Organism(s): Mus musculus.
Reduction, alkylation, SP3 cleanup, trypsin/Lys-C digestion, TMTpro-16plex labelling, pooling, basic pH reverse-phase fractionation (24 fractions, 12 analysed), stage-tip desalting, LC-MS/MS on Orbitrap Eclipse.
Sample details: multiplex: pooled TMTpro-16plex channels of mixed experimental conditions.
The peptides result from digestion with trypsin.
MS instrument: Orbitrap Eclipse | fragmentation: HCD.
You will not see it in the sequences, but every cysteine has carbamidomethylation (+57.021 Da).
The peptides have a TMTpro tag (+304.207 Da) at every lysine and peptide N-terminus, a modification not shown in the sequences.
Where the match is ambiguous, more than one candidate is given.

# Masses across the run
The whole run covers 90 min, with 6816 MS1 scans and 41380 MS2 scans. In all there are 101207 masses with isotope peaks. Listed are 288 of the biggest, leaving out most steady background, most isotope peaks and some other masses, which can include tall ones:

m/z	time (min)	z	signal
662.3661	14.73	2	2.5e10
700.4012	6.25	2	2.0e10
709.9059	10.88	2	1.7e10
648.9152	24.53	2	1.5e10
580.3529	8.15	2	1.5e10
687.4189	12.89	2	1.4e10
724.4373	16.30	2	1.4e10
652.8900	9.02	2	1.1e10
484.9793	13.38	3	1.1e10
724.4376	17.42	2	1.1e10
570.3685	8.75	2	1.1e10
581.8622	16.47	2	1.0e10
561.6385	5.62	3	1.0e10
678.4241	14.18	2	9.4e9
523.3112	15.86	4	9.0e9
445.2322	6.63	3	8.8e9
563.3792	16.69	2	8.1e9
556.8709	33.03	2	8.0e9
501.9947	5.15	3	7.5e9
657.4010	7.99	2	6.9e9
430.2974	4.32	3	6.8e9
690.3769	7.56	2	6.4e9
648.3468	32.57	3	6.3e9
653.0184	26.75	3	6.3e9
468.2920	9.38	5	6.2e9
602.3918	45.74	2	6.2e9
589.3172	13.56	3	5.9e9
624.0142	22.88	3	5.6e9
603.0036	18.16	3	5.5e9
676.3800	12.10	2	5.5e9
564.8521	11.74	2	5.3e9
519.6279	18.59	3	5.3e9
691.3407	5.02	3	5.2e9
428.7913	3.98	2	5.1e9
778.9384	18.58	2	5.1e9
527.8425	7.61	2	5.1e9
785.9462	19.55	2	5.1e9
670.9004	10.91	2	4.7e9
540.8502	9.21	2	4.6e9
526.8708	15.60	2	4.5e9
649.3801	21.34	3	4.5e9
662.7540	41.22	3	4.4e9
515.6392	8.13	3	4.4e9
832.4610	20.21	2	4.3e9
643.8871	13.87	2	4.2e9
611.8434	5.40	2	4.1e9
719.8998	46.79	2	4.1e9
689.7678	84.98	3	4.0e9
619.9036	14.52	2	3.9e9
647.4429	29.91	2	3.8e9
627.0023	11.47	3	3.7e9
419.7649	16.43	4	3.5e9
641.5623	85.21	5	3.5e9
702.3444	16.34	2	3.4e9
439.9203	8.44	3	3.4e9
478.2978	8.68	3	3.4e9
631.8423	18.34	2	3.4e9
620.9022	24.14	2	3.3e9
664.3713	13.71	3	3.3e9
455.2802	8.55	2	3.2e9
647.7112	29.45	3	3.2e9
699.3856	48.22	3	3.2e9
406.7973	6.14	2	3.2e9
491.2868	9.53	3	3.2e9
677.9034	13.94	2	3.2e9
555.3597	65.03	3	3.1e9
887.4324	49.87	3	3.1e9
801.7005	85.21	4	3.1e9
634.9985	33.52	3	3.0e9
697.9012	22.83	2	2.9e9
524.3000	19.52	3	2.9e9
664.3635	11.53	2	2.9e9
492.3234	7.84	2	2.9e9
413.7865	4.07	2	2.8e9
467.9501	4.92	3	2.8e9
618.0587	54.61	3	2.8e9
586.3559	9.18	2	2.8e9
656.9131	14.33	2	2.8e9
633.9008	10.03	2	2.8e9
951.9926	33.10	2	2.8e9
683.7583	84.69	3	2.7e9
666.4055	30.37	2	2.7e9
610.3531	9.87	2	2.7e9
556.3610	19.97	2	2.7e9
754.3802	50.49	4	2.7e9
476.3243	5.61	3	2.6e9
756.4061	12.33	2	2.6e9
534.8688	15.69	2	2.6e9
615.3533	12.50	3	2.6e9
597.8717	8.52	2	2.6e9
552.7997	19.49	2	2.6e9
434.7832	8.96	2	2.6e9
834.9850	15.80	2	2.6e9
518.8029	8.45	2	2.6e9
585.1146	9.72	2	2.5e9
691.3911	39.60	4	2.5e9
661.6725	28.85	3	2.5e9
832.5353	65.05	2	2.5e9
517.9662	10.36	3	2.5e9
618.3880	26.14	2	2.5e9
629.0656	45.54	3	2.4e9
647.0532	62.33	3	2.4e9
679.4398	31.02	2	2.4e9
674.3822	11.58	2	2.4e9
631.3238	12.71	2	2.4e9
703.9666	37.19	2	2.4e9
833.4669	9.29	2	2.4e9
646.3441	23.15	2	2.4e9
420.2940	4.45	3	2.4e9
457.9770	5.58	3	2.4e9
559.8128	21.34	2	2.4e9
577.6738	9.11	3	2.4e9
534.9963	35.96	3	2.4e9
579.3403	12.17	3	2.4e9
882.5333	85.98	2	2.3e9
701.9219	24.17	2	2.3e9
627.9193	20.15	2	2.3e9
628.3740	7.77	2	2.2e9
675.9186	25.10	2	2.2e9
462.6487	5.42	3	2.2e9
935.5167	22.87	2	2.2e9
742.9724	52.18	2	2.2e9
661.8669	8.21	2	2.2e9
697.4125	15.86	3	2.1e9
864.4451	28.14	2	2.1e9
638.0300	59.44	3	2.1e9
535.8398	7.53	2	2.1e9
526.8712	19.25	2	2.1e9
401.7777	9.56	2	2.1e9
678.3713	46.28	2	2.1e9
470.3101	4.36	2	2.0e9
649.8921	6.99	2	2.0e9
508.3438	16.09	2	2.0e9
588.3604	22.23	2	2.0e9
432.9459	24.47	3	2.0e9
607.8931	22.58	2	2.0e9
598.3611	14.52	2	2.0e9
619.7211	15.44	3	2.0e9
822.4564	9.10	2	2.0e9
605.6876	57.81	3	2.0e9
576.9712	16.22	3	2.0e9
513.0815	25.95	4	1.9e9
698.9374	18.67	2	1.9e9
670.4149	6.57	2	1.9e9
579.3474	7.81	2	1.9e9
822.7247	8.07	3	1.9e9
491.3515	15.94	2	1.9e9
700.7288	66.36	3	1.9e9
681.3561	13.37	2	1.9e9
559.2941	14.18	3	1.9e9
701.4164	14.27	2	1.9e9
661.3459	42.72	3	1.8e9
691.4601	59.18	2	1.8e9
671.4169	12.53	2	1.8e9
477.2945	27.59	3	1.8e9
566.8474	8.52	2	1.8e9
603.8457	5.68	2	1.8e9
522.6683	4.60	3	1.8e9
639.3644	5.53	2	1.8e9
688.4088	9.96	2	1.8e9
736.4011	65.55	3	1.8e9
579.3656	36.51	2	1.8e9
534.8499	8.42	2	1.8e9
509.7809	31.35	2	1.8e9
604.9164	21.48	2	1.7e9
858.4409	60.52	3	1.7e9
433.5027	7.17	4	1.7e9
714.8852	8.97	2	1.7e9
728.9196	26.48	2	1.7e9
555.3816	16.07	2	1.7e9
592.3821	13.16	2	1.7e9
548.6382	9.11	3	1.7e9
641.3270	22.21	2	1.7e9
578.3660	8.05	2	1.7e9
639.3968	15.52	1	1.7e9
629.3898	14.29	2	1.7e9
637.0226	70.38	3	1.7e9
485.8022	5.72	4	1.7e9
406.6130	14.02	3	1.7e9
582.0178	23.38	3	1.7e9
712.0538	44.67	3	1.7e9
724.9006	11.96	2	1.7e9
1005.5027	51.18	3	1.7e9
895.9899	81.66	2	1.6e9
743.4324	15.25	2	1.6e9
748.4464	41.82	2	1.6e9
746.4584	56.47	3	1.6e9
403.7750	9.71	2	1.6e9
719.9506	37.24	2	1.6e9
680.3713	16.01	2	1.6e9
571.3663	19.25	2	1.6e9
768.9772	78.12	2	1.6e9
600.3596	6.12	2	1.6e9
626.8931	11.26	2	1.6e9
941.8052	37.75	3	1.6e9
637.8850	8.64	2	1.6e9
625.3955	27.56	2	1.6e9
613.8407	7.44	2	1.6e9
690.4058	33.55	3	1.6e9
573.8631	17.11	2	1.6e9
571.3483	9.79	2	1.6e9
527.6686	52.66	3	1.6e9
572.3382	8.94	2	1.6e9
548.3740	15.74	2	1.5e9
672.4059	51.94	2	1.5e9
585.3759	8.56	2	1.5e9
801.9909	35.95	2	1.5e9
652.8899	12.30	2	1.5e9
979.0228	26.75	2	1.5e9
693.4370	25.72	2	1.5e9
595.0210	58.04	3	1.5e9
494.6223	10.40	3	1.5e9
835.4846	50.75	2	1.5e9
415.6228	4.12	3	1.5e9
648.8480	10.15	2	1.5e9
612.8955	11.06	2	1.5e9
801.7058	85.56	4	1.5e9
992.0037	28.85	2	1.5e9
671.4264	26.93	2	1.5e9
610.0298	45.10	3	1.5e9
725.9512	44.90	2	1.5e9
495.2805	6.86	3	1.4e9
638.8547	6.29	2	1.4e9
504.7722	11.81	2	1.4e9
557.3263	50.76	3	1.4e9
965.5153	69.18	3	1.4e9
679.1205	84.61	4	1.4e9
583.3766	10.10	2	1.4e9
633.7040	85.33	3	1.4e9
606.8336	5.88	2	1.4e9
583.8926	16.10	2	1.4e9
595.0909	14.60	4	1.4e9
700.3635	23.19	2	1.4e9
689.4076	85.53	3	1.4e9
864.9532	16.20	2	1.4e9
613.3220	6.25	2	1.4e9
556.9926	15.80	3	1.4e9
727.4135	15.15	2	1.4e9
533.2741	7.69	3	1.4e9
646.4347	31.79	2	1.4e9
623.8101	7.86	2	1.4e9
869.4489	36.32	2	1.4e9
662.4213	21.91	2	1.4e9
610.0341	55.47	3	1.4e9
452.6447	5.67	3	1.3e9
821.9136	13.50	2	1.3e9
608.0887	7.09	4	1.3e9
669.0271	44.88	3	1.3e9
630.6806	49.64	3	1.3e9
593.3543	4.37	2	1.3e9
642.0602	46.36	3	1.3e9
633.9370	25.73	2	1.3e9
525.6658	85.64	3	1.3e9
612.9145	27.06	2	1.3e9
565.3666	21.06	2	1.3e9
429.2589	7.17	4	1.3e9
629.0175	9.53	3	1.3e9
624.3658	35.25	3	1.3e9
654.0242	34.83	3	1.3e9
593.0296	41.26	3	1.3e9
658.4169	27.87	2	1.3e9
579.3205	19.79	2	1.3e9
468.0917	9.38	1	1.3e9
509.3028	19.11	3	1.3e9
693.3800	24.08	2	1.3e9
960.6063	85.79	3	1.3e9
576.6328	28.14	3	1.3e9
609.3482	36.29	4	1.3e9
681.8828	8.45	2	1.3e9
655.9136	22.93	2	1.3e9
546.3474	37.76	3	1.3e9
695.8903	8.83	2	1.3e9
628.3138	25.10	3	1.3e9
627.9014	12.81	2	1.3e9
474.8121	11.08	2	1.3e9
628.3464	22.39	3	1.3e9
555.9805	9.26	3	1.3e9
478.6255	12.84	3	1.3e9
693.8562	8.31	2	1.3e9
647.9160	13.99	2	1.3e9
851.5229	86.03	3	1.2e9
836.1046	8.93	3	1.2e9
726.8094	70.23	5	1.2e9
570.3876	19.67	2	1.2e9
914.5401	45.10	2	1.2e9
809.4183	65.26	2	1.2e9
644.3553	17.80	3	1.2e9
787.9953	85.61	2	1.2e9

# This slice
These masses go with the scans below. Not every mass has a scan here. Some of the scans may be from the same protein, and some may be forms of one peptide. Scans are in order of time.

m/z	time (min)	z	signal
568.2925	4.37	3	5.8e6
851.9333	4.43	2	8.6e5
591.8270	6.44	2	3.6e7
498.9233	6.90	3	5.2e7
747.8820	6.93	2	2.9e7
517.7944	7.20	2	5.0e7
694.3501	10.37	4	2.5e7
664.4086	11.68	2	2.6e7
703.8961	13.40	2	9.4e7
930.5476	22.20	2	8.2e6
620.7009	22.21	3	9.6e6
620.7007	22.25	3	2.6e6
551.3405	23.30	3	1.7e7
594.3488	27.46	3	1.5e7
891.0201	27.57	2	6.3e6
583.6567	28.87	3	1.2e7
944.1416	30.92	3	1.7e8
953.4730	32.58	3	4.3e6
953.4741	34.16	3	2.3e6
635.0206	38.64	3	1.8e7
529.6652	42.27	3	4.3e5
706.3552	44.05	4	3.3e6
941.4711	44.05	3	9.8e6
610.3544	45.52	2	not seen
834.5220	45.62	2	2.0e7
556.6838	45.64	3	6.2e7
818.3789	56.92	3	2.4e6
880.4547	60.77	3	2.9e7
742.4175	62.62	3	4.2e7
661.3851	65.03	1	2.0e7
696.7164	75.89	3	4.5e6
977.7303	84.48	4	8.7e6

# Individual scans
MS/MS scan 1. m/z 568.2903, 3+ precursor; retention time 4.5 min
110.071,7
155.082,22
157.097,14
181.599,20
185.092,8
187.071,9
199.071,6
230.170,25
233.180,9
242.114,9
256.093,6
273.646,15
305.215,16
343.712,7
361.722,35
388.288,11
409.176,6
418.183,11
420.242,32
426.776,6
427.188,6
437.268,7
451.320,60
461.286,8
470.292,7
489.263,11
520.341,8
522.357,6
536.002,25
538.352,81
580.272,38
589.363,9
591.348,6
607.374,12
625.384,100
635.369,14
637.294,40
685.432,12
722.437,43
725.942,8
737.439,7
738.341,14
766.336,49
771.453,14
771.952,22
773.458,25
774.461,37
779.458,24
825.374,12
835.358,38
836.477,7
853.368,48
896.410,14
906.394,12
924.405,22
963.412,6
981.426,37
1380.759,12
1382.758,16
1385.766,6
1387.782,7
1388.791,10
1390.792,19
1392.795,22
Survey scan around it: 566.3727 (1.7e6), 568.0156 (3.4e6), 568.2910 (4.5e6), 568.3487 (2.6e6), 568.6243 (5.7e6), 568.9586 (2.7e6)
Matches:
1. DCGESAGPSSK, 99%
Fragment annotation:
m/z 625.384: y3
m/z 538.352: y2
m/z 451.320: y1
m/z 766.336: b4
m/z 853.368: b5
m/z 722.437: y4
m/z 637.294: b3
m/z 580.272: b2
m/z 835.358: b5-H2O
m/z 981.426: b7
m/z 361.722: y4^2
m/z 420.242: b1
m/z 779.458: y5
m/z 155.082: int GP
m/z 924.405: b6
m/z 305.215: tag ion
m/z 157.097: int PS-CO
m/z 896.410: a6
m/z 738.341: a4
m/z 607.374: y3-H2O
m/z 906.394: b6-H2O
m/z 825.374: a5
m/z 242.114: int GPS
m/z 187.071: int GE
m/z 185.092: int PS
m/z 520.341: y2-H2O
m/z 963.412: b7-H2O

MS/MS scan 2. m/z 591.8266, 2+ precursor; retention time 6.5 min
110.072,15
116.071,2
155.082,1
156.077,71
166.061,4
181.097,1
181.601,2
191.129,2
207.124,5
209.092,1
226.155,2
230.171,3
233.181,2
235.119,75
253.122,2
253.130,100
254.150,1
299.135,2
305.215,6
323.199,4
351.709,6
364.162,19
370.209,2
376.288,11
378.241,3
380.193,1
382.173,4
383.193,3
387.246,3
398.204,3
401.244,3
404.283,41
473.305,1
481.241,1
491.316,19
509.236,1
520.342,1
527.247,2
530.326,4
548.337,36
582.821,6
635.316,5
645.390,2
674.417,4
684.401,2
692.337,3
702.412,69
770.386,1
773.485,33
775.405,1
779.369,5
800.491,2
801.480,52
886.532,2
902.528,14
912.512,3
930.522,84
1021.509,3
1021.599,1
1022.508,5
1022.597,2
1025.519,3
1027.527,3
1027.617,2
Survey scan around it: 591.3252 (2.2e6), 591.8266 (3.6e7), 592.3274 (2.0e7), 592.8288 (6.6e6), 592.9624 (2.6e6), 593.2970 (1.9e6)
Matches:
1. VSGPGVEPH, 99%
Fragment annotation:
m/z 253.130: y2
m/z 930.522: b7
m/z 235.119: y2-H2O
m/z 156.077: y1
m/z 702.412: b5
m/z 801.480: b6
m/z 404.283: b1
m/z 548.337: b3
m/z 773.485: a6
m/z 491.316: b2
m/z 364.162: y3-H2O
m/z 110.072: immonium H
m/z 902.528: a7
m/z 376.288: a1
m/z 582.821: prec-H2O^2
m/z 305.215: tag ion
m/z 779.369: y8
m/z 635.316: y6
m/z 382.173: y3
m/z 530.326: b3-H2O
m/z 674.417: a5
m/z 383.193: int PGVE
m/z 692.337: y7
m/z 912.512: b7-H2O
m/z 645.390: b4
m/z 684.401: b5-H2O
m/z 299.135: int SGPG
m/z 473.305: b2-H2O
m/z 481.241: y4
m/z 155.082: int GP
m/z 520.342: a3
m/z 254.150: int PGV

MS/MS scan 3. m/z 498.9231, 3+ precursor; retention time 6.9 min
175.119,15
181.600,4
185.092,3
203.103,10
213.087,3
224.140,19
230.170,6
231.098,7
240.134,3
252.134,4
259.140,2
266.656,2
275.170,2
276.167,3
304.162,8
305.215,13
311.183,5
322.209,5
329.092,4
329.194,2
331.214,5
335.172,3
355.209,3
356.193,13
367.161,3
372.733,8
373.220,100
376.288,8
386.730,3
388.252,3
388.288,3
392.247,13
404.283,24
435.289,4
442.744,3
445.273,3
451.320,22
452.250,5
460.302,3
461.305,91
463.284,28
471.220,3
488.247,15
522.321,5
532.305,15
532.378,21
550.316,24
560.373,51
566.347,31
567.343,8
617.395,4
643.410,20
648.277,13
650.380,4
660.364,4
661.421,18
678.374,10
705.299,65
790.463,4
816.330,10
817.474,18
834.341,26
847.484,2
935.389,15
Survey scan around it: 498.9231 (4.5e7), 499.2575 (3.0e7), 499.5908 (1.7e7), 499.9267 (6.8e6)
Matches:
1. VGVTEGCDPTR, 99%
Fragment annotation:
m/z 373.220: y3
m/z 461.305: b2
m/z 705.299: y6
m/z 560.373: b3
m/z 834.341: y7
m/z 404.283: b1
m/z 532.378: a3
m/z 643.410: b4-H2O
m/z 661.421: b4
m/z 488.247: y4
m/z 175.119: y1
m/z 935.389: y8
m/z 305.215: tag ion
m/z 648.277: y5
m/z 356.193: y3-NH3
m/z 203.103: int TE-CO
m/z 816.330: y7-H2O
m/z 376.288: a1
m/z 231.098: int TE
m/z 790.463: b5
m/z 355.209: y3-H2O
m/z 213.087: int DP
m/z 185.092: int DP-CO
m/z 276.167: y2
m/z 471.220: y4-NH3
m/z 259.140: y2-NH3
m/z 847.484: b6

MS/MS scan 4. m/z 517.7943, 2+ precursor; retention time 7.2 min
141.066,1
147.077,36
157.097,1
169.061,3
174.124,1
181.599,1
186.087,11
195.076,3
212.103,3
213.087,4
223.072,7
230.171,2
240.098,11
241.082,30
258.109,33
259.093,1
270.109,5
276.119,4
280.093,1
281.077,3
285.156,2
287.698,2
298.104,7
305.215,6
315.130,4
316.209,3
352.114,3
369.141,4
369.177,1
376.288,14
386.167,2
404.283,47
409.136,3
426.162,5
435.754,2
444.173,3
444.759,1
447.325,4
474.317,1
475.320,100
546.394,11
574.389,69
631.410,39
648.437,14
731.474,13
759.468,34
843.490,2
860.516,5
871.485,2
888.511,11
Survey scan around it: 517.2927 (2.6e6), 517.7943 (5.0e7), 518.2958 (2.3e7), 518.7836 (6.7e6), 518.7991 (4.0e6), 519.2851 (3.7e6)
Matches:
1. VAVGQEQ, 99%
Fragment annotation:
m/z 475.320: b2
m/z 574.389: b3
m/z 404.283: b1
m/z 631.410: b4
m/z 147.077: y1
m/z 759.468: b5
m/z 258.109: y2-H2O
m/z 376.288: a1
m/z 731.474: a5
m/z 546.394: a3
m/z 186.087: int GQ
m/z 888.511: b6
m/z 305.215: tag ion
m/z 860.516: a6
m/z 276.119: y2
m/z 447.325: a2
m/z 315.130: int GQE
m/z 444.173: y4-NH3
m/z 386.167: y3-H2O
m/z 871.485: b6-NH3
m/z 285.156: int VGQ
m/z 157.097: int VG
m/z 259.093: y2-NH3

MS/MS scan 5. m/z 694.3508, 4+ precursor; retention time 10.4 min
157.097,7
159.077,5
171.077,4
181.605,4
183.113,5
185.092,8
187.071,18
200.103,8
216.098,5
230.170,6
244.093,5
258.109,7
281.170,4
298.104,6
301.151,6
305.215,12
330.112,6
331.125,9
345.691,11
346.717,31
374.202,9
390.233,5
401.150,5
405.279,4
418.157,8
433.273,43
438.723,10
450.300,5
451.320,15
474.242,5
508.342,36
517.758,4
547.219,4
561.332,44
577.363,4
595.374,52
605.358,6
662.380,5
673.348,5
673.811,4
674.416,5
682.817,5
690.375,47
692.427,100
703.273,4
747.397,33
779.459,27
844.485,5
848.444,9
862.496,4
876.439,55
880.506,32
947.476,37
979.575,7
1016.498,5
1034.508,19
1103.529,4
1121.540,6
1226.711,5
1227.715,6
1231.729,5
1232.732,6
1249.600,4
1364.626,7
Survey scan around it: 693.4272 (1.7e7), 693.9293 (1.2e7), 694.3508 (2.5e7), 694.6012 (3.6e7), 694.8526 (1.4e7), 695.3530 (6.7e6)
Matches:
1. QQEGEASSQDMTAQVTSPSGK, 99%
Fragment annotation:
m/z 692.427: y4
m/z 876.439: b5
m/z 595.374: y3
m/z 690.375: b3
m/z 561.332: b2
m/z 433.273: b1
m/z 947.476: b6
m/z 508.342: y2
m/z 747.397: b4
m/z 880.506: y6
m/z 346.717: y4^2
m/z 779.459: y5
m/z 1034.508: b7
m/z 187.071: int EG
m/z 451.320: y1
m/z 305.215: tag ion
m/z 848.444: a5
m/z 331.125: int SQD
m/z 200.103: int AQ
m/z 418.157: int SSQD
m/z 185.092: int SP
m/z 157.097: int SP-CO
m/z 979.575: y7
m/z 1364.626: b10
m/z 258.109: int QE
m/z 1121.540: b8
m/z 301.151: int TAQ
m/z 244.093: int QD
m/z 1016.498: b7-H2O
m/z 662.380: a3
m/z 674.416: y4-H2O
m/z 390.233: y5^2
m/z 159.077: int AS
m/z 216.098: int SQ
m/z 673.348: b3-NH3
m/z 577.363: y3-H2O
m/z 1103.529: b8-H2O
m/z 1249.600: b9
m/z 862.496: y6-H2O
m/z 405.279: a1

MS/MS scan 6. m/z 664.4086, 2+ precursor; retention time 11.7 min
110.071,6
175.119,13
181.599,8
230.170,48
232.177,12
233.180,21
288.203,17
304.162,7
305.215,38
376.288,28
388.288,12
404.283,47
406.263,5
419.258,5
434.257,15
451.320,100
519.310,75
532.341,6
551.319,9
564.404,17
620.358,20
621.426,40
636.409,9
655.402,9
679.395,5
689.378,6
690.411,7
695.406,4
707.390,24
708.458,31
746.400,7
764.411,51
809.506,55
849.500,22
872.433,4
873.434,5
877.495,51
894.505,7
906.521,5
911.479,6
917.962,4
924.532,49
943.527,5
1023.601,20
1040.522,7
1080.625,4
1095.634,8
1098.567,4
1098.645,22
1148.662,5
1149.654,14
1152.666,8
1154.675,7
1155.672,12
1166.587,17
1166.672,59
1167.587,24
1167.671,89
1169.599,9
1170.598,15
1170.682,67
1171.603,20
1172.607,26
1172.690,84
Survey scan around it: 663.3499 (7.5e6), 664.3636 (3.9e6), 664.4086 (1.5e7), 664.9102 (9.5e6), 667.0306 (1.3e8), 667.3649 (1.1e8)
Matches:
1. VDTSGIK, 99%
Fragment annotation:
m/z 451.320: y1
m/z 519.310: b2
m/z 809.506: y5
m/z 764.411: b5
m/z 877.495: b6
m/z 924.532: y6
m/z 404.283: b1
m/z 621.426: y3
m/z 305.215: tag ion
m/z 708.458: y4
m/z 376.288: a1
m/z 707.390: b4
m/z 849.500: a6
m/z 620.358: b3
m/z 564.404: y2
m/z 655.402: prec-H2O^2
m/z 746.400: b5-H2O
m/z 689.378: b4-H2O
m/z 679.395: a4
m/z 906.521: y6-H2O

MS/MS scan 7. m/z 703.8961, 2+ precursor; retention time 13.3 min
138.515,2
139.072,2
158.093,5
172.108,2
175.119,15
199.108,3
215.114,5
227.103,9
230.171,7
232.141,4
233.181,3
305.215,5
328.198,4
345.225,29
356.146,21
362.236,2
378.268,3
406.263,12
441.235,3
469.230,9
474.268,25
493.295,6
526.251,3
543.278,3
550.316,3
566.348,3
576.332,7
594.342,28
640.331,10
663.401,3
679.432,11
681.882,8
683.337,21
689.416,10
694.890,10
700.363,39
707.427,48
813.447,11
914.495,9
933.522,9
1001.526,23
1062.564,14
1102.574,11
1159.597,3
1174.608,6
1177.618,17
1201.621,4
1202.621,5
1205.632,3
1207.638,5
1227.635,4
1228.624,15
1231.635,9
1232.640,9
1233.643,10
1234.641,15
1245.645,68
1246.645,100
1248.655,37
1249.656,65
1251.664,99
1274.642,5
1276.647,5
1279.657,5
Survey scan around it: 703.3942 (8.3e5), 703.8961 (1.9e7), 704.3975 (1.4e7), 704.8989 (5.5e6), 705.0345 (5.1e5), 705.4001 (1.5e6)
Matches:
1. TSTIPEELGR, 99%
Fragment annotation:
m/z 707.427: b4
m/z 700.363: y6
m/z 345.225: y3
m/z 594.342: b3
m/z 474.268: y4
m/z 1001.526: y9
m/z 356.146: int PEE
m/z 683.337: y6-NH3
m/z 175.119: y1
m/z 1062.564: b7
m/z 406.263: b1
m/z 813.447: y7
m/z 679.432: a4
m/z 694.890: prec-H2O^2
m/z 689.416: b4-H2O
m/z 469.230: int IPEE
m/z 933.522: b6
m/z 914.495: y8
m/z 576.332: b3-H2O
m/z 493.295: b2
m/z 158.093: y1-NH3
m/z 215.114: y2-NH3
m/z 305.215: tag ion
m/z 232.141: y2
m/z 328.198: y3-NH3
m/z 566.348: a3
m/z 441.235: int TIPE
m/z 378.268: a1
m/z 526.251: int PEELG

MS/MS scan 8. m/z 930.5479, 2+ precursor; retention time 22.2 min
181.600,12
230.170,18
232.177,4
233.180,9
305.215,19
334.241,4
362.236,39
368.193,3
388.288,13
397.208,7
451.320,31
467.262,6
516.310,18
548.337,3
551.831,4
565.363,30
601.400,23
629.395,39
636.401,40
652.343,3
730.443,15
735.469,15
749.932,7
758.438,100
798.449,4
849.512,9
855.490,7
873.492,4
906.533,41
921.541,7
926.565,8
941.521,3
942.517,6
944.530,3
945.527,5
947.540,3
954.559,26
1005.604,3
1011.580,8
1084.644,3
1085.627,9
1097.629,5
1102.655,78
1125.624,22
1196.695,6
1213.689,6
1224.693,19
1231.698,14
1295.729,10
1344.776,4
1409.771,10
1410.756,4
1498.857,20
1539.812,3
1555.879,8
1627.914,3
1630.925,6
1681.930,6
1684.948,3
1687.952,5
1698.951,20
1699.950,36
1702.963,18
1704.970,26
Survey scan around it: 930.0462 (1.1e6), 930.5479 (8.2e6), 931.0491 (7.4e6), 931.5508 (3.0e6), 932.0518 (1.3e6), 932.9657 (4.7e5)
Matches:
1. GPGLEPVGNVANK, 99%
Fragment annotation:
m/z 758.438: b5
m/z 1102.655: y8
m/z 906.533: y6
m/z 636.401: y3
m/z 362.236: b1
m/z 629.395: b4
m/z 451.320: y1
m/z 565.363: y2
m/z 954.559: b7
m/z 601.400: a4
m/z 1125.624: b9
m/z 1498.857: y12
m/z 1224.693: b10
m/z 305.215: tag ion
m/z 516.310: b3
m/z 735.469: y4
m/z 730.443: a5
m/z 1231.698: y9
m/z 1295.729: b11
m/z 1409.771: b12
m/z 1085.627: y8-NH3
m/z 849.512: y5
m/z 926.565: a7
m/z 1011.580: b8
m/z 397.208: int PGLE
m/z 855.490: b6
m/z 921.541: prec-H2O^2
m/z 749.932: y12^2
m/z 1213.689: y9-H2O
m/z 467.262: int PVGNV
m/z 1196.695: a10
m/z 1097.629: a9
m/z 1344.776: y10
m/z 551.831: y8^2
m/z 334.241: a1
m/z 548.337: y2-NH3
m/z 368.193: int PVGN
m/z 1005.604: y7

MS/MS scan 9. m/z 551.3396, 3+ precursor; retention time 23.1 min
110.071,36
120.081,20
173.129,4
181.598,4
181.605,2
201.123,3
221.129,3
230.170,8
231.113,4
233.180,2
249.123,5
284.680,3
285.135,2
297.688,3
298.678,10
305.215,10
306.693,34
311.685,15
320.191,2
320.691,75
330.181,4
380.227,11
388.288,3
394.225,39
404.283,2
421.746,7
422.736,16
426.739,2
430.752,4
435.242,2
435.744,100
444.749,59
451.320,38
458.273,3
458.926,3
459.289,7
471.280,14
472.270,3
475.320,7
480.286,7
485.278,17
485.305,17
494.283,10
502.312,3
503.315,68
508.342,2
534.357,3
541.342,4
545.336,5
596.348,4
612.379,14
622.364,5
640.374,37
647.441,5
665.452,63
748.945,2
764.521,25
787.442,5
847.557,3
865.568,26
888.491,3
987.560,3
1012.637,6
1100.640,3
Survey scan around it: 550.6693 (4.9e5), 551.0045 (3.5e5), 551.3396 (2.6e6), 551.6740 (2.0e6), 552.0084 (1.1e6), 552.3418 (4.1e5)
Matches:
1. PTHFTVLTK, 99%
Fragment annotation:
m/z 435.744: b5-H2O^2
m/z 320.691: b3^2
m/z 503.315: b2
m/z 665.452: y3
m/z 444.749: b5^2
m/z 394.225: b4^2
m/z 451.320: y1
m/z 640.374: b3
m/z 110.071: immonium H
m/z 865.568: y5
m/z 764.521: y4
m/z 120.081: immonium F
m/z 485.278: b6-H2O^2
m/z 485.305: b2-H2O
m/z 311.685: b3-H2O^2
m/z 612.379: a3
m/z 494.283: b6^2
m/z 305.215: tag ion
m/z 475.320: a2
m/z 1012.637: y6
m/z 249.123: int FT
m/z 787.442: b4
m/z 647.441: y3-H2O
m/z 545.336: prec-H2O^3
m/z 622.364: b3-H2O
m/z 231.113: int FT-H2O
m/z 173.129: int TV-CO
m/z 534.357: y2-H2O
m/z 888.491: b5
m/z 847.557: y5-H2O
m/z 987.560: b6
m/z 221.129: int FT-CO
m/z 201.123: int TV
m/z 1100.640: b7
m/z 285.135: int HF

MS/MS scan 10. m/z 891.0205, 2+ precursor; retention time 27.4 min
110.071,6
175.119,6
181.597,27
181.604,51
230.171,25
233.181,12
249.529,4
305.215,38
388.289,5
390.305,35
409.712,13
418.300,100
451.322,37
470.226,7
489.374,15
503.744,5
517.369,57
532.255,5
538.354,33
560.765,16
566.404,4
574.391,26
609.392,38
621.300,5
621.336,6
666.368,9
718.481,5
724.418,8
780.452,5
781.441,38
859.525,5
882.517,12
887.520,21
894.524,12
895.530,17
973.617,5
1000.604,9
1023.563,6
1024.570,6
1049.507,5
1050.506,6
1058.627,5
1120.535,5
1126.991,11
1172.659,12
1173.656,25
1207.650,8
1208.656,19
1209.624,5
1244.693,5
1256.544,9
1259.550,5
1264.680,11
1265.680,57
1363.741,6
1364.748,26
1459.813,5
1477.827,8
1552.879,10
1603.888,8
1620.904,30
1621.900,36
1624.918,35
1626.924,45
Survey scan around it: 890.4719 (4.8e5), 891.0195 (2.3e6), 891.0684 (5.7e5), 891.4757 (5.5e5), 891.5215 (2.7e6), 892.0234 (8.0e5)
Matches:
1. LVGPSEIGDASK, 99%
Fragment annotation:
m/z 418.300: b1
m/z 517.369: b2
m/z 781.441: y5
m/z 305.215: tag ion
m/z 609.392: y3
m/z 451.322: y1
m/z 390.305: a1
m/z 538.354: y2
m/z 574.391: b3
m/z 887.520: b6
m/z 489.374: a2
m/z 1172.659: b9
m/z 882.517: prec-NH3^2
m/z 894.524: y6
m/z 1264.680: y10
m/z 1000.604: b7
m/z 1207.650: y9
m/z 724.418: y4
m/z 1024.570: y7 iso1
m/z 1023.563: y7
m/z 1363.741: y11
m/z 859.525: a6

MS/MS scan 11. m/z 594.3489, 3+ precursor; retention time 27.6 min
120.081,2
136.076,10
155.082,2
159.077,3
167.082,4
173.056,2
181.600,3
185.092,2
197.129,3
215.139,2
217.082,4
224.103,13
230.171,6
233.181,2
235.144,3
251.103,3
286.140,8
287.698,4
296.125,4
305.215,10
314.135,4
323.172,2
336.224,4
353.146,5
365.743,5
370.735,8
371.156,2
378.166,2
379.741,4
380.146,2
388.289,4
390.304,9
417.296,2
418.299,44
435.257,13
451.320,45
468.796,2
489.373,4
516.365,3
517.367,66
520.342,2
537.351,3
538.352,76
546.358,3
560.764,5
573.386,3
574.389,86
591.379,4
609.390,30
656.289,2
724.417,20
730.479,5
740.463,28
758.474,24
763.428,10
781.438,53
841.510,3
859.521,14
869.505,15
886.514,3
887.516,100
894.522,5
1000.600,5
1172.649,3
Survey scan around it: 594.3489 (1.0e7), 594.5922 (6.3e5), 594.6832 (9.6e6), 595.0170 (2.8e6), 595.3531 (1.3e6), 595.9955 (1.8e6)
The same neutral mass as scan 10, in a different charge state and at about the same time. Shared peaks include that scan's b7, b9, y1, y2, y3, y4, y5 and y6.
Matches:
1. LVGPSEIGDASK, 99%
Fragment annotation:
m/z 887.516: b6
m/z 574.389: b3
m/z 538.352: y2
m/z 517.367: b2
m/z 781.438: y5
m/z 451.320: y1
m/z 418.299: b1
m/z 609.390: y3
m/z 740.463: b5-H2O
m/z 758.474: b5
m/z 724.417: y4
m/z 869.505: b6-H2O
m/z 859.521: a6
m/z 763.428: y5-H2O
m/z 305.215: tag ion
m/z 390.304: a1
m/z 286.140: int IGD
m/z 730.479: a5
m/z 1000.600: b7
m/z 894.522: y6
m/z 167.082: int PS-H2O
m/z 314.135: int PSE
m/z 489.373: a2
m/z 296.125: int PSE-H2O
m/z 217.082: int SE
m/z 591.379: y3-H2O
m/z 159.077: int AS
m/z 1172.649: b9
m/z 173.056: int GD
m/z 520.342: y2-H2O
m/z 371.156: int GPSE
m/z 185.092: int PS
m/z 155.082: int GP

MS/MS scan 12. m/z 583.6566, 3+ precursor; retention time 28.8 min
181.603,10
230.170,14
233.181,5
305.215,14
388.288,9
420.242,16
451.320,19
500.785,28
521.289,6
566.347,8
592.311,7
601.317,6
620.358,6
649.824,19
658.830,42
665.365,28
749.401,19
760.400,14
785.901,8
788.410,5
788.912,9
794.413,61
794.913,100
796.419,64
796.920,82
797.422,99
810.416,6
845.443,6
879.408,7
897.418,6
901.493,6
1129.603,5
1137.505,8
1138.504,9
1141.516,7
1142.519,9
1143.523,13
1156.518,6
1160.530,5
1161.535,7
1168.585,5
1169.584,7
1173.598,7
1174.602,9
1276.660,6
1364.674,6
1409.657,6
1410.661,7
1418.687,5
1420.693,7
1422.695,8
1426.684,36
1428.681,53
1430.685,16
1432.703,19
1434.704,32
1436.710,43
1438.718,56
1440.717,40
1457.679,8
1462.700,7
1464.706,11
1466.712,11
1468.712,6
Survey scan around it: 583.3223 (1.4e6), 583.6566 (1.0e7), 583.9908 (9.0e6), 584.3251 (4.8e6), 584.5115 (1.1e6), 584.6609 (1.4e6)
Matches:
1. DTVEVALEDK plus a sodium ion in place of a proton (+21.982 Da), site not determined, 40%
Fragment annotation:
m/z 665.365: y9^2
m/z 500.785: y6^2
m/z 451.320: y1
m/z 749.401: b4
m/z 420.242: b1
m/z 305.215: tag ion
m/z 566.347: y2
m/z 901.493: y5
m/z 620.358: b3
m/z 521.289: b2
m/z 1129.603: y7

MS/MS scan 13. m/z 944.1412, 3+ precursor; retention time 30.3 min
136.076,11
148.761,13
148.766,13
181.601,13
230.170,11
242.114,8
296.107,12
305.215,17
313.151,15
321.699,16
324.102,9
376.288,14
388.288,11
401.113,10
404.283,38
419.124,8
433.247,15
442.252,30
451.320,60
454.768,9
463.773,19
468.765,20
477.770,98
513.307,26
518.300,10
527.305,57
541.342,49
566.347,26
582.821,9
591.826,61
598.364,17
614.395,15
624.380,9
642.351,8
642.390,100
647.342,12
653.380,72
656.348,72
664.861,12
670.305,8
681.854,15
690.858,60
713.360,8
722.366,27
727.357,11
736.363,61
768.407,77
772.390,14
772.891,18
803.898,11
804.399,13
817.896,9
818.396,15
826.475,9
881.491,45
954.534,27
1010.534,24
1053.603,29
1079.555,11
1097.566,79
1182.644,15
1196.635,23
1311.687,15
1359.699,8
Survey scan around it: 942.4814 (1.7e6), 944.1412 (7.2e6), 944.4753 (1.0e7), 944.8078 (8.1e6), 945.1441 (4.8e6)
Matches:
1. VHTPSGAVEECYVSELDSDK, 99%
Fragment annotation:
m/z 642.390: b3
m/z 477.770: b7^2
m/z 1097.566: y7
m/z 768.407: y4
m/z 656.348: b10^2
m/z 653.380: y3
m/z 591.826: b9^2
m/z 736.363: b11^2
m/z 451.320: y1
m/z 527.305: b8^2
m/z 541.342: b2
m/z 881.491: y5
m/z 404.283: b1
m/z 442.252: b6^2
m/z 1053.603: b8
m/z 954.534: b7
m/z 566.347: y2
m/z 1010.534: y6
m/z 1196.635: y8
m/z 468.765: b7-H2O^2
m/z 305.215: tag ion
m/z 321.699: b3^2
m/z 614.395: a3
m/z 1182.644: b9
m/z 818.396: b12^2 iso1
m/z 1311.687: b10
m/z 313.151: int PSGA
m/z 433.247: b6-H2O^2
m/z 376.288: a1
m/z 647.342: b10-H2O^2
m/z 296.107: int CY-CO
m/z 136.076: immonium Y
m/z 727.357: b11-H2O^2
m/z 1079.555: y7-H2O
m/z 518.300: b8-H2O^2
m/z 401.113: int EEC-H2O
m/z 624.380: b3-H2O
m/z 817.896: b12^2
m/z 582.821: b9-H2O^2
m/z 324.102: int CY
m/z 826.475: b5
m/z 419.124: int EEC
m/z 1359.699: y9
m/z 242.114: int PSG

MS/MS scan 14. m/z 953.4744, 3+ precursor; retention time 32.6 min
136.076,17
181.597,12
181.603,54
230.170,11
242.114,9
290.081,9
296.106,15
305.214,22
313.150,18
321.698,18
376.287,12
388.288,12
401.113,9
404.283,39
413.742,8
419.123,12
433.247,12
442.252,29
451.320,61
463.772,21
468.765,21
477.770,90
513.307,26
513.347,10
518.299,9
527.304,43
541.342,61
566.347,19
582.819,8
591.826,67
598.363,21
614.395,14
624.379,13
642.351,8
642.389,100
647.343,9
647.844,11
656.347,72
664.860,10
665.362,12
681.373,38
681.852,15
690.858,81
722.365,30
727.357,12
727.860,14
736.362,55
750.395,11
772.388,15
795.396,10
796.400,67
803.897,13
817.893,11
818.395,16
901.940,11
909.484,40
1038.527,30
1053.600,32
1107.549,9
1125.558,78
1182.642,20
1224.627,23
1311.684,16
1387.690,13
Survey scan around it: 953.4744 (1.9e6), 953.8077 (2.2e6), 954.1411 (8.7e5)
Relative to scan 13, this peptide measures about 28.00 Da heavier. The peaks in common include scan 13's b9, b9^2, b10, b10^2, b11^2, b12^2, y1 and y2. Shifted by that mass: scan 13's y3 to 681.373, y4 to 796.400, y5 to 909.484, y6 to 1038.527, y7 to 1125.558.
Matches:
1. VHTPSGAVEECYVSELDS[+27.9949]DK, 90%
Fragment annotation:
m/z 642.389: b3
m/z 477.770: b7^2
m/z 1125.558: y7
m/z 656.347: b10^2
m/z 591.826: b9^2
m/z 796.400: y4
m/z 541.342: b2
m/z 451.320: y1
m/z 736.362: b11^2
m/z 527.304: b8^2
m/z 909.484: y5
m/z 404.283: b1
m/z 681.373: y3
m/z 1053.600: b8
m/z 1038.527: y6
m/z 442.252: b6^2
m/z 1224.627: y8
m/z 305.214: tag ion
m/z 468.765: b7-H2O^2
m/z 1182.642: b9
m/z 566.347: y2
m/z 321.698: b3^2
m/z 313.150: int PSGA
m/z 136.076: immonium Y
m/z 1311.684: b10
m/z 818.395: b12^2 iso1
m/z 614.395: a3
m/z 727.860: b11-H2O^2 iso1
m/z 1387.690: y9
m/z 624.379: b3-H2O
m/z 433.247: b6-H2O^2
m/z 727.357: b11-H2O^2
m/z 419.123: int EEC
m/z 376.287: a1
m/z 901.940: b14-H2O^2
m/z 647.844: b10-H2O^2 iso1
m/z 817.893: b12^2
m/z 513.347: a2
m/z 1107.549: y7-H2O
m/z 242.114: int PSG
m/z 401.113: int EEC-H2O
m/z 518.299: b8-H2O^2
m/z 647.343: b10-H2O^2
m/z 290.081: int EC
m/z 582.819: b9-H2O^2
m/z 413.742: b5^2

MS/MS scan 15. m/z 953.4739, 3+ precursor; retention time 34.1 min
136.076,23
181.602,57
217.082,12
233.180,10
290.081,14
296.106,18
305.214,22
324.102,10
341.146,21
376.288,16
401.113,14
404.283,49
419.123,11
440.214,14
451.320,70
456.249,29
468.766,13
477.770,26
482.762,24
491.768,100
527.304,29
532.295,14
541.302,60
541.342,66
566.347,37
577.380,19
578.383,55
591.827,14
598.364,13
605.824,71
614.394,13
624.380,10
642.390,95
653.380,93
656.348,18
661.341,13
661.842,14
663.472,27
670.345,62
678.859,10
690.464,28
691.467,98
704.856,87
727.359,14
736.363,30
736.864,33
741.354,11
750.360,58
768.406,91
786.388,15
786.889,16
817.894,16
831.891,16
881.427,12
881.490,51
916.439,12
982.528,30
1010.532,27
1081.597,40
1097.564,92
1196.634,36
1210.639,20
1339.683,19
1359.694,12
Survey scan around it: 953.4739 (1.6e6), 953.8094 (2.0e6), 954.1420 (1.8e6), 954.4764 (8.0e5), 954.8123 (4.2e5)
Same precursor as scan 14, but 2 min later. A modification may sit on another residue here, which would move the fragments between the two sites. The peaks in common include that scan's b1, b2, b3, y1 and y2.
Matches:
1. VHTPS[+27.9949]GAVEECYVSELDSDK, 85%
Fragment annotation:
m/z 491.768: b7^2
m/z 642.390: b3
m/z 653.380: y3
m/z 1097.564: y7
m/z 768.406: y4
m/z 605.824: b9^2
m/z 451.320: y1
m/z 541.342: b2
m/z 670.345: b10^2
m/z 541.302: b8^2
m/z 750.360: b11^2
m/z 881.490: y5
m/z 404.283: b1
m/z 1081.597: b8
m/z 566.347: y2
m/z 1196.634: y8
m/z 982.528: b7
m/z 456.249: b6^2
m/z 1010.532: y6
m/z 482.762: b7-H2O^2
m/z 136.076: immonium Y
m/z 305.214: tag ion
m/z 341.146: int PS[+27.9949]GA
m/z 1210.639: b9
m/z 1339.683: b10
m/z 296.106: int CY-CO
m/z 831.891: b12^2
m/z 376.288: a1
m/z 401.113: int EEC-H2O
m/z 290.081: int EC
m/z 661.842: b10-H2O^2 iso1
m/z 532.295: b8-H2O^2
m/z 440.214: int PS[+27.9949]GAV
m/z 614.394: a3
m/z 661.341: b10-H2O^2
m/z 881.427: b13^2
m/z 1359.694: y9
m/z 217.082: int SE
m/z 741.354: b11-H2O^2
m/z 419.123: int EEC
m/z 624.380: b3-H2O
m/z 324.102: int CY

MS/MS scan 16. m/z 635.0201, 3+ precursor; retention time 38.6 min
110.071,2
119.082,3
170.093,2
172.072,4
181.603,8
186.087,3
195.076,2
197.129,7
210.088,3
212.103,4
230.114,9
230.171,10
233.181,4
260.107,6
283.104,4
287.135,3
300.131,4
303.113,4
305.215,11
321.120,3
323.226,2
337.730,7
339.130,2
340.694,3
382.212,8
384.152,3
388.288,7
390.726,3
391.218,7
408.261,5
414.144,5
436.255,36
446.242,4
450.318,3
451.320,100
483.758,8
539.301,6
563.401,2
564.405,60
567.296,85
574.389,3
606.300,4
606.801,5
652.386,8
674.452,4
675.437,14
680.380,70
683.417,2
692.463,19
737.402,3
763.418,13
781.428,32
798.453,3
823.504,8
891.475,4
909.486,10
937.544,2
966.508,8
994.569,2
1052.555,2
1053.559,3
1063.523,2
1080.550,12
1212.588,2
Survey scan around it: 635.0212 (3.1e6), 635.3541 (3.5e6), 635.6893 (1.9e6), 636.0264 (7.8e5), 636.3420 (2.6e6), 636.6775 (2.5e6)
Matches:
1. MMITQGNMQLK, 99%
Fragment annotation:
m/z 451.320: y1
m/z 567.296: b2
m/z 680.380: b3
m/z 564.405: y2
m/z 436.255: b1
m/z 781.428: b4
m/z 692.463: y3
m/z 675.437: y3-NH3
m/z 763.418: b4-H2O
m/z 1080.550: b7
m/z 305.215: tag ion
m/z 909.486: b5
m/z 230.114: int TQ
m/z 652.386: a3
m/z 966.508: b6
m/z 823.504: y4
m/z 260.107: int MQ
m/z 539.301: a2
m/z 408.261: a1
m/z 300.131: int QGN
m/z 172.072: int GN
m/z 303.113: int GNM
m/z 891.475: b5-H2O
m/z 674.452: y3-H2O
m/z 212.103: int TQ-H2O
m/z 186.087: int QG
m/z 287.135: int TQG
m/z 1063.523: b7-NH3
m/z 1052.555: a7
m/z 937.544: y5
m/z 994.569: y6

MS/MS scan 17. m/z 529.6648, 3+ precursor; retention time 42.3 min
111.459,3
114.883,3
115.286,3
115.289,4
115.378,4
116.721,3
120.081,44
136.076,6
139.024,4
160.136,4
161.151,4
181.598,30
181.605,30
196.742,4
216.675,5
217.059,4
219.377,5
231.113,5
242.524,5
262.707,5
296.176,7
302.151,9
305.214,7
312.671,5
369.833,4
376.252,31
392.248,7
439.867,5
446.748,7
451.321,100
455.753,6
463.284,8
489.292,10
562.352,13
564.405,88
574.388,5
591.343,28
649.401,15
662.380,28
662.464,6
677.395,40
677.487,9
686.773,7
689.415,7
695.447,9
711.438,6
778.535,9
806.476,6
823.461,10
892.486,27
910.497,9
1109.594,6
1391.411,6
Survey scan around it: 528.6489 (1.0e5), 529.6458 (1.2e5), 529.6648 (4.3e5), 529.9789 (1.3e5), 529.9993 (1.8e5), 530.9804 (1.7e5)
Matches:
1. SAQAFTLLK, 99%
Fragment annotation:
m/z 451.321: y1
m/z 564.405: y2
m/z 120.081: immonium F
m/z 591.343: b3
m/z 662.380: b4
m/z 892.486: b6-H2O
m/z 778.535: y4
m/z 910.497: b6
m/z 677.487: y3
m/z 463.284: b2
m/z 392.248: b1
m/z 305.214: tag ion

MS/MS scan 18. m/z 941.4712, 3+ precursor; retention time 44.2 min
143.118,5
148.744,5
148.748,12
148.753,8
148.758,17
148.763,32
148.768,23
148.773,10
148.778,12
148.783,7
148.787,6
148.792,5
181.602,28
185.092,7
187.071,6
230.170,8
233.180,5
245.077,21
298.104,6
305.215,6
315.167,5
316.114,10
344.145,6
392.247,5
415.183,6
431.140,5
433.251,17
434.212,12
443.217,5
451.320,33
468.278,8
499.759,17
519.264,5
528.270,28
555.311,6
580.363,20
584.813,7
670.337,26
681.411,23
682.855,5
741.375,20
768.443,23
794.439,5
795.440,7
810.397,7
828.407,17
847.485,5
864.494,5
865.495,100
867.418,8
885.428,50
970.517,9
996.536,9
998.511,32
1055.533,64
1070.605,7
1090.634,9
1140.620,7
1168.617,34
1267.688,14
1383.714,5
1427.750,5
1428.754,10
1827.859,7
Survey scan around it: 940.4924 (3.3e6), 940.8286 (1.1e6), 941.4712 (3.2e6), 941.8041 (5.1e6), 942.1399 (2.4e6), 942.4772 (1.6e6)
Matches:
1. YSDASGLGLVDEADEMPSTEK, 99%
Fragment annotation:
m/z 865.495: y5
m/z 1055.533: b8
m/z 885.428: b6
m/z 1168.617: b9
m/z 451.320: y1
m/z 998.511: b7
m/z 670.337: b3
m/z 681.411: y3
m/z 768.443: y4
m/z 245.077: int DE
m/z 741.375: b4
m/z 580.363: y2
m/z 828.407: b5
m/z 433.251: y5^2
m/z 1267.688: b10
m/z 316.114: int DEA
m/z 996.536: y6
m/z 970.517: a7
m/z 867.418: b6-H2O
m/z 468.278: b1
m/z 1140.620: a9
m/z 810.397: b5-H2O
m/z 185.092: int PS
m/z 555.311: b2
m/z 298.104: int DEA-H2O
m/z 187.071: int DA
m/z 305.215: tag ion
m/z 344.145: int VDE
m/z 415.183: int VDEA
m/z 431.140: int DEAD
m/z 847.485: y5-H2O
m/z 315.167: int SGLG

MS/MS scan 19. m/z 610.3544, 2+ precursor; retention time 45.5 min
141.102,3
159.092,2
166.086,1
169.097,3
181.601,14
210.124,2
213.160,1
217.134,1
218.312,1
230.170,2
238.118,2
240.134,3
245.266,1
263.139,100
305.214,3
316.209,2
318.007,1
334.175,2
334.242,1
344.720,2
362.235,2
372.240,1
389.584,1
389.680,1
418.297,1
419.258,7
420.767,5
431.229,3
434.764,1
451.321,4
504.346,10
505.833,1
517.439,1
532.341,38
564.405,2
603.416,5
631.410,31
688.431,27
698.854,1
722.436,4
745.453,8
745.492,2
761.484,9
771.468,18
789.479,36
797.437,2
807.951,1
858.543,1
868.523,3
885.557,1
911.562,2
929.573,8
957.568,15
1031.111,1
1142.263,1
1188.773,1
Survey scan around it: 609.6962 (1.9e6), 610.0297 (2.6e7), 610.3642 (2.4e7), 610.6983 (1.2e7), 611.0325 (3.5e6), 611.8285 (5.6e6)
Matches:
1. GGLVGTPAPF, 99%
Fragment annotation:
m/z 263.139: y2
m/z 532.341: b3
m/z 789.479: b6
m/z 631.410: b4
m/z 688.431: b5
m/z 771.468: b6-H2O
m/z 957.568: b8
m/z 504.346: a3
m/z 761.484: a6
m/z 929.573: a8
m/z 419.258: b2
m/z 603.416: a4
m/z 141.102: int PA-CO
m/z 868.523: b7-H2O
m/z 431.229: y4
m/z 305.214: tag ion
m/z 169.097: int PA
m/z 362.235: b1
m/z 334.175: y3
m/z 334.242: a1
m/z 213.160: int LV
m/z 166.086: y1

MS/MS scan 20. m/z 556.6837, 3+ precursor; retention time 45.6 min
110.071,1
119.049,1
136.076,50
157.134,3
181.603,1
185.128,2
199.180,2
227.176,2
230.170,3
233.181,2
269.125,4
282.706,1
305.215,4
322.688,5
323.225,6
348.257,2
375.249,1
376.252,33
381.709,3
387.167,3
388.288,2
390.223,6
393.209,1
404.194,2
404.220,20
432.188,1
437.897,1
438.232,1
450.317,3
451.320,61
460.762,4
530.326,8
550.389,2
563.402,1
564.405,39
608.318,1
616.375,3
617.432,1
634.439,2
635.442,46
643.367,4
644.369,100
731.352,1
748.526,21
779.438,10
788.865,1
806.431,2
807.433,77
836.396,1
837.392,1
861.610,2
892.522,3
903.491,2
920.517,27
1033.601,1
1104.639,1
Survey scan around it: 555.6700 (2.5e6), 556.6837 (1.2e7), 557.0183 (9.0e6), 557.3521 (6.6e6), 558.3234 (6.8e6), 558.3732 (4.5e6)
Matches:
1. APGNYLIAIK, 99%
Fragment annotation:
m/z 644.369: b4
m/z 807.433: b5
m/z 451.320: y1
m/z 136.076: immonium Y
m/z 635.442: y3
m/z 564.405: y2
m/z 376.252: b1
m/z 920.517: b6
m/z 748.526: y4
m/z 779.438: a5
m/z 530.326: b3
m/z 269.125: int PGN
m/z 305.215: tag ion
m/z 892.522: a6
m/z 616.375: a4
m/z 157.134: int IA-CO
m/z 185.128: int IA
m/z 348.257: a1
m/z 199.180: int LI-CO
m/z 903.491: b6-NH3
m/z 227.176: int LI
m/z 861.610: y5
m/z 1104.639: b8
m/z 432.188: int PGNY
m/z 1033.601: b7
m/z 617.432: y3-H2O
m/z 282.706: y2^2

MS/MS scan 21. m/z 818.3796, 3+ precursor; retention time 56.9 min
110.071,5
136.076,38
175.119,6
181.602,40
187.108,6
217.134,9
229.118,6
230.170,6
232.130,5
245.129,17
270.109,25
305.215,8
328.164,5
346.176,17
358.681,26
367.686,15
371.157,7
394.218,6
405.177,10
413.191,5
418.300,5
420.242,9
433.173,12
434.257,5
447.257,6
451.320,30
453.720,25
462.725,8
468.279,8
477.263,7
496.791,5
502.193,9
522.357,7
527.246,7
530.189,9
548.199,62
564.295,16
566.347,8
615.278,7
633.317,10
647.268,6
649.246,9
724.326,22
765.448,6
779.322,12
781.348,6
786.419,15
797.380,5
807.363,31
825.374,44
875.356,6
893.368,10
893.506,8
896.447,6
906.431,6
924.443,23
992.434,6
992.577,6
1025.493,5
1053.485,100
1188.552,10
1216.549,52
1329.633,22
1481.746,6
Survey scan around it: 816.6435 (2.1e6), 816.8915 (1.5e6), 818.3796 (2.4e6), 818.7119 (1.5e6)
Matches:
1. DGSCTVEYIPFTPGDYDVN, 99%
Fragment annotation:
m/z 1053.485: b7
m/z 548.199: int PGDYD
m/z 1216.549: b8
m/z 825.374: b5
m/z 136.076: immonium Y
m/z 807.363: b5-H2O
m/z 270.109: int PGD
m/z 924.443: b6
m/z 1329.633: b9
m/z 724.326: b4
m/z 346.176: int PFT
m/z 245.129: int PF
m/z 564.295: b3
m/z 433.173: int PGDY
m/z 779.322: y7
m/z 1188.552: a8
m/z 420.242: b1
m/z 217.134: int PF-CO
m/z 305.215: tag ion
m/z 477.263: b2
m/z 371.157: int TPGD
m/z 615.278: int PFTPGD
m/z 647.268: int PGDYDV
m/z 229.118: int VE
m/z 896.447: a6
m/z 906.431: b6-H2O
m/z 797.380: a5
m/z 328.164: int PFT-H2O
m/z 1025.493: a7
m/z 232.130: y2

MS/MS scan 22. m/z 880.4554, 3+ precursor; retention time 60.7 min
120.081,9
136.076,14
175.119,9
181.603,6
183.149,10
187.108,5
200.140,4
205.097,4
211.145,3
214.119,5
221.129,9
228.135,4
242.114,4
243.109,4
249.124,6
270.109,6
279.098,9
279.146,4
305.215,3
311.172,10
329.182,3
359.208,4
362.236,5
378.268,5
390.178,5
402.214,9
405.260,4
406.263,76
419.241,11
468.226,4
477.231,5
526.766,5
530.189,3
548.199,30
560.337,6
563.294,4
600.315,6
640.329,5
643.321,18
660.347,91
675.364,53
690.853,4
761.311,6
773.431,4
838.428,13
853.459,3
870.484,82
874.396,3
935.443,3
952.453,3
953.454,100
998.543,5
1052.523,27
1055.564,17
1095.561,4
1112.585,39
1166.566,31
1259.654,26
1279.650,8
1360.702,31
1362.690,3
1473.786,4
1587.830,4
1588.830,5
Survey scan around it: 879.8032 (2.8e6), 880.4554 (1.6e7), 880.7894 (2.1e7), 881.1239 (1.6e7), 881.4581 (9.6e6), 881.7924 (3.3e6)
Matches:
1. TPGDYDVNITFGGQPIPGSPFR, 99%
Fragment annotation:
m/z 953.454: b6
m/z 660.347: y6
m/z 870.484: y8
m/z 406.263: b1
m/z 675.364: b4
m/z 1112.585: y11
m/z 1166.566: b8
m/z 1360.702: y13
m/z 548.199: int PGDYD
m/z 1052.523: b7
m/z 1259.654: y12
m/z 643.321: y6-NH3
m/z 1055.564: y10
m/z 136.076: immonium Y
m/z 838.428: b5
m/z 419.241: y3
m/z 183.149: int PI-CO
m/z 311.172: int NIT-H2O
m/z 402.214: y3-NH3
m/z 221.129: int TF-CO
m/z 120.081: immonium F
m/z 279.098: int DY
m/z 175.119: y1
m/z 1279.650: b9
m/z 560.337: b3
m/z 249.124: int TF
m/z 270.109: int PGD
m/z 214.119: int VN
m/z 378.268: a1
m/z 390.178: int FGGQ
m/z 1588.830: y15 iso1
m/z 998.543: y9
m/z 200.140: int NI-CO
m/z 242.114: int PGS
m/z 1473.786: y14
m/z 1587.830: y15
m/z 563.294: y5
m/z 228.135: int NI
m/z 1095.561: y11-NH3
m/z 243.109: int GGQ
m/z 205.097: int FG
m/z 773.431: y7
m/z 853.459: y8-NH3
m/z 1362.690: b10-H2O
m/z 211.145: int PI
m/z 329.182: int NIT
m/z 305.215: tag ion
m/z 935.443: b6-H2O

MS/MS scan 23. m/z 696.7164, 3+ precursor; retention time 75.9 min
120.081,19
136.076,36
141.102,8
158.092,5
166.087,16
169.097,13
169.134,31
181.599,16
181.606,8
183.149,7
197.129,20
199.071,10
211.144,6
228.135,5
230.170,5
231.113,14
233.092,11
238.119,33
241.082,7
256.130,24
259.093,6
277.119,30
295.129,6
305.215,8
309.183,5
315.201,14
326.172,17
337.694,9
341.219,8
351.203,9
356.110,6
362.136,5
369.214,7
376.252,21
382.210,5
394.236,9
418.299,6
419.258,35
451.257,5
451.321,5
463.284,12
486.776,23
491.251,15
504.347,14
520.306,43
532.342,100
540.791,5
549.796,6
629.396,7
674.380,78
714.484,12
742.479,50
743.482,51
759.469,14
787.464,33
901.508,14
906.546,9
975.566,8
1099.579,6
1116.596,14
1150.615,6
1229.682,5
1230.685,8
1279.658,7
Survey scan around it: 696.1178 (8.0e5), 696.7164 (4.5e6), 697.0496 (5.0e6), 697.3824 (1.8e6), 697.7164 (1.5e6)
Matches:
1. ASGPGLNASGIPASLPVEF, 99%
Fragment annotation:
m/z 674.380: b5
m/z 520.306: b3
m/z 238.119: int PAS-H2O
m/z 787.464: b6
m/z 277.119: y2-H2O
m/z 256.130: int PAS
m/z 376.252: b1
m/z 120.081: immonium F
m/z 326.172: int PVE
m/z 166.087: y1
m/z 491.251: y4
m/z 759.469: a6
m/z 901.508: b7
m/z 1116.596: b10
m/z 463.284: b2
m/z 305.215: tag ion
m/z 1230.685: b11 iso1
m/z 369.214: int IPAS
m/z 295.129: y2
m/z 1099.579: b10-NH3
m/z 1229.682: b11
m/z 382.210: int PGLN

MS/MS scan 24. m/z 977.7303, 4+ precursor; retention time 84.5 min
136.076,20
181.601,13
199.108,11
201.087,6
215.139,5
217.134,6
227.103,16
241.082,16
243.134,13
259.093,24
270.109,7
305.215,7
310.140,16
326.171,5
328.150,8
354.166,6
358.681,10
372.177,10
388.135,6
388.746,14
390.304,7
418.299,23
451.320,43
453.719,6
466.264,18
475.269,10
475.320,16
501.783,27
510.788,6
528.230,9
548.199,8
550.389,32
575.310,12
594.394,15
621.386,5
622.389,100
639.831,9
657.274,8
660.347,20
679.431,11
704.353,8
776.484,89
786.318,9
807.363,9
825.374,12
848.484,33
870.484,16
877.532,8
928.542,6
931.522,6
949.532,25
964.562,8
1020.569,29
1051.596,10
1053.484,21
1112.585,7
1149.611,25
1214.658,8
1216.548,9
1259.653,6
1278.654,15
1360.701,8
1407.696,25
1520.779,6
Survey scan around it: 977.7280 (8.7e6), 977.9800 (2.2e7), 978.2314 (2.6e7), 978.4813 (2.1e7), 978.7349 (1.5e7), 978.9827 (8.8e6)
Against scan 22, the neutral mass is about 1268.55 Da heavier. The peaks in common include scan 22's y6, y8, y11, y12 and y13.
Matches:
1. DGSCTVEYIPFTPGDYDVNITFGGQPIPGSPFR, 90%
Fragment annotation:
m/z 1053.484: b7
m/z 660.347: y6
m/z 136.076: immonium Y
m/z 870.484: y8
m/z 825.374: b5
m/z 1216.548: b8
m/z 807.363: b5-H2O
m/z 1360.701: y13
m/z 305.215: tag ion
m/z 1112.585: y11
m/z 1259.653: y12

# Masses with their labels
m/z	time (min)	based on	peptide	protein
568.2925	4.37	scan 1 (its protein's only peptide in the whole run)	DCGESAGPSSK	Fzd6 (rests on one peptide)
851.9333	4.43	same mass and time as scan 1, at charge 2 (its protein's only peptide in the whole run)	DCGESAGPSSK	Fzd6 (rests on one peptide)
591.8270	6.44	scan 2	VSGPGVEPH	Flnc
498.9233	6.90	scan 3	VGVTEGCDPTR	Flnc
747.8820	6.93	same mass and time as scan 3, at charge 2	VGVTEGCDPTR	Flnc
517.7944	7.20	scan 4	VAVGQEQ	Flnc
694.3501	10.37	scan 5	QQEGEASSQDMTAQVTSPSGK	Flnc
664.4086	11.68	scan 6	VDTSGIK	Flnc
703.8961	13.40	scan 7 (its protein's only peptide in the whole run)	TSTIPEELGR	Atp9b (rests on one peptide)
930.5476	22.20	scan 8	GPGLEPVGNVANK	Flnc
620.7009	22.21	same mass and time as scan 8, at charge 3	GPGLEPVGNVANK	Flnc
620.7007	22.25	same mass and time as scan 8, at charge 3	GPGLEPVGNVANK	Flnc
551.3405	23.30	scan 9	PTHFTVLTK	Flnc
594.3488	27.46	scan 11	LVGPSEIGDASK	Flnc
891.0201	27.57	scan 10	LVGPSEIGDASK	Flnc
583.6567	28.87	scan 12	DTVEVALEDK and a sodium ion in place of a proton (+21.982 Da), position not fixed by the fragments (only a guess)	Flnc, if the peptide is right
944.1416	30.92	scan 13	VHTPSGAVEECYVSELDSDK	Flnc
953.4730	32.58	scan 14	VHTPSGAVEECYVSELDS[+27.9949]DK	Flnc
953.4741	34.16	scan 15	VHTPS[+27.9949]GAVEECYVSELDSDK	Flnc
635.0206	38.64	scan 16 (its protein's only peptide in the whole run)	MMITQGNMQLK	Lyrm2 (rests on one peptide)
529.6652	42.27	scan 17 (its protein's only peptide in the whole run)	SAQAFTLLK	Nxf1 (rests on one peptide)
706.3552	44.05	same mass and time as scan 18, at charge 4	YSDASGLGLVDEADEMPSTEK	Flnc
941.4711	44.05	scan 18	YSDASGLGLVDEADEMPSTEK	Flnc
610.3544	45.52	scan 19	GGLVGTPAPF	Flnc
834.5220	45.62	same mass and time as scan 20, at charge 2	APGNYLIAIK	Flnc
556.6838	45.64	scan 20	APGNYLIAIK	Flnc
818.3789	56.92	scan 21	DGSCTVEYIPFTPGDYDVN	Flnc
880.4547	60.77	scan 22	TPGDYDVNITFGGQPIPGSPFR	Flnc
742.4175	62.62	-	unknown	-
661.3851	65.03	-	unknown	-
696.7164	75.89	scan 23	ASGPGLNASGIPASLPVEF	Flnc
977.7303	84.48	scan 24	DGSCTVEYIPFTPGDYDVNITFGGQPIPGSPFR	Flnc

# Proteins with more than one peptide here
- Scans 2, 3, 4, 5, 6, 8, 9, 10, 11, 13, 14, 15, 18, 19, 20, 21, 22, 23 and 24: 16 peptides of Filamin-C (Flnc, Q8VHX6). These scans cover residues 7-27, 383-395, 888-896, 979-985, 1075-1084, 1249-1264, 1343-1353, 1403-1435, 1545-1563, 2033-2044, 2241-2261, 2445-2464 and 2568-2577 of its 2726 residues. Scan 12 may belong here too.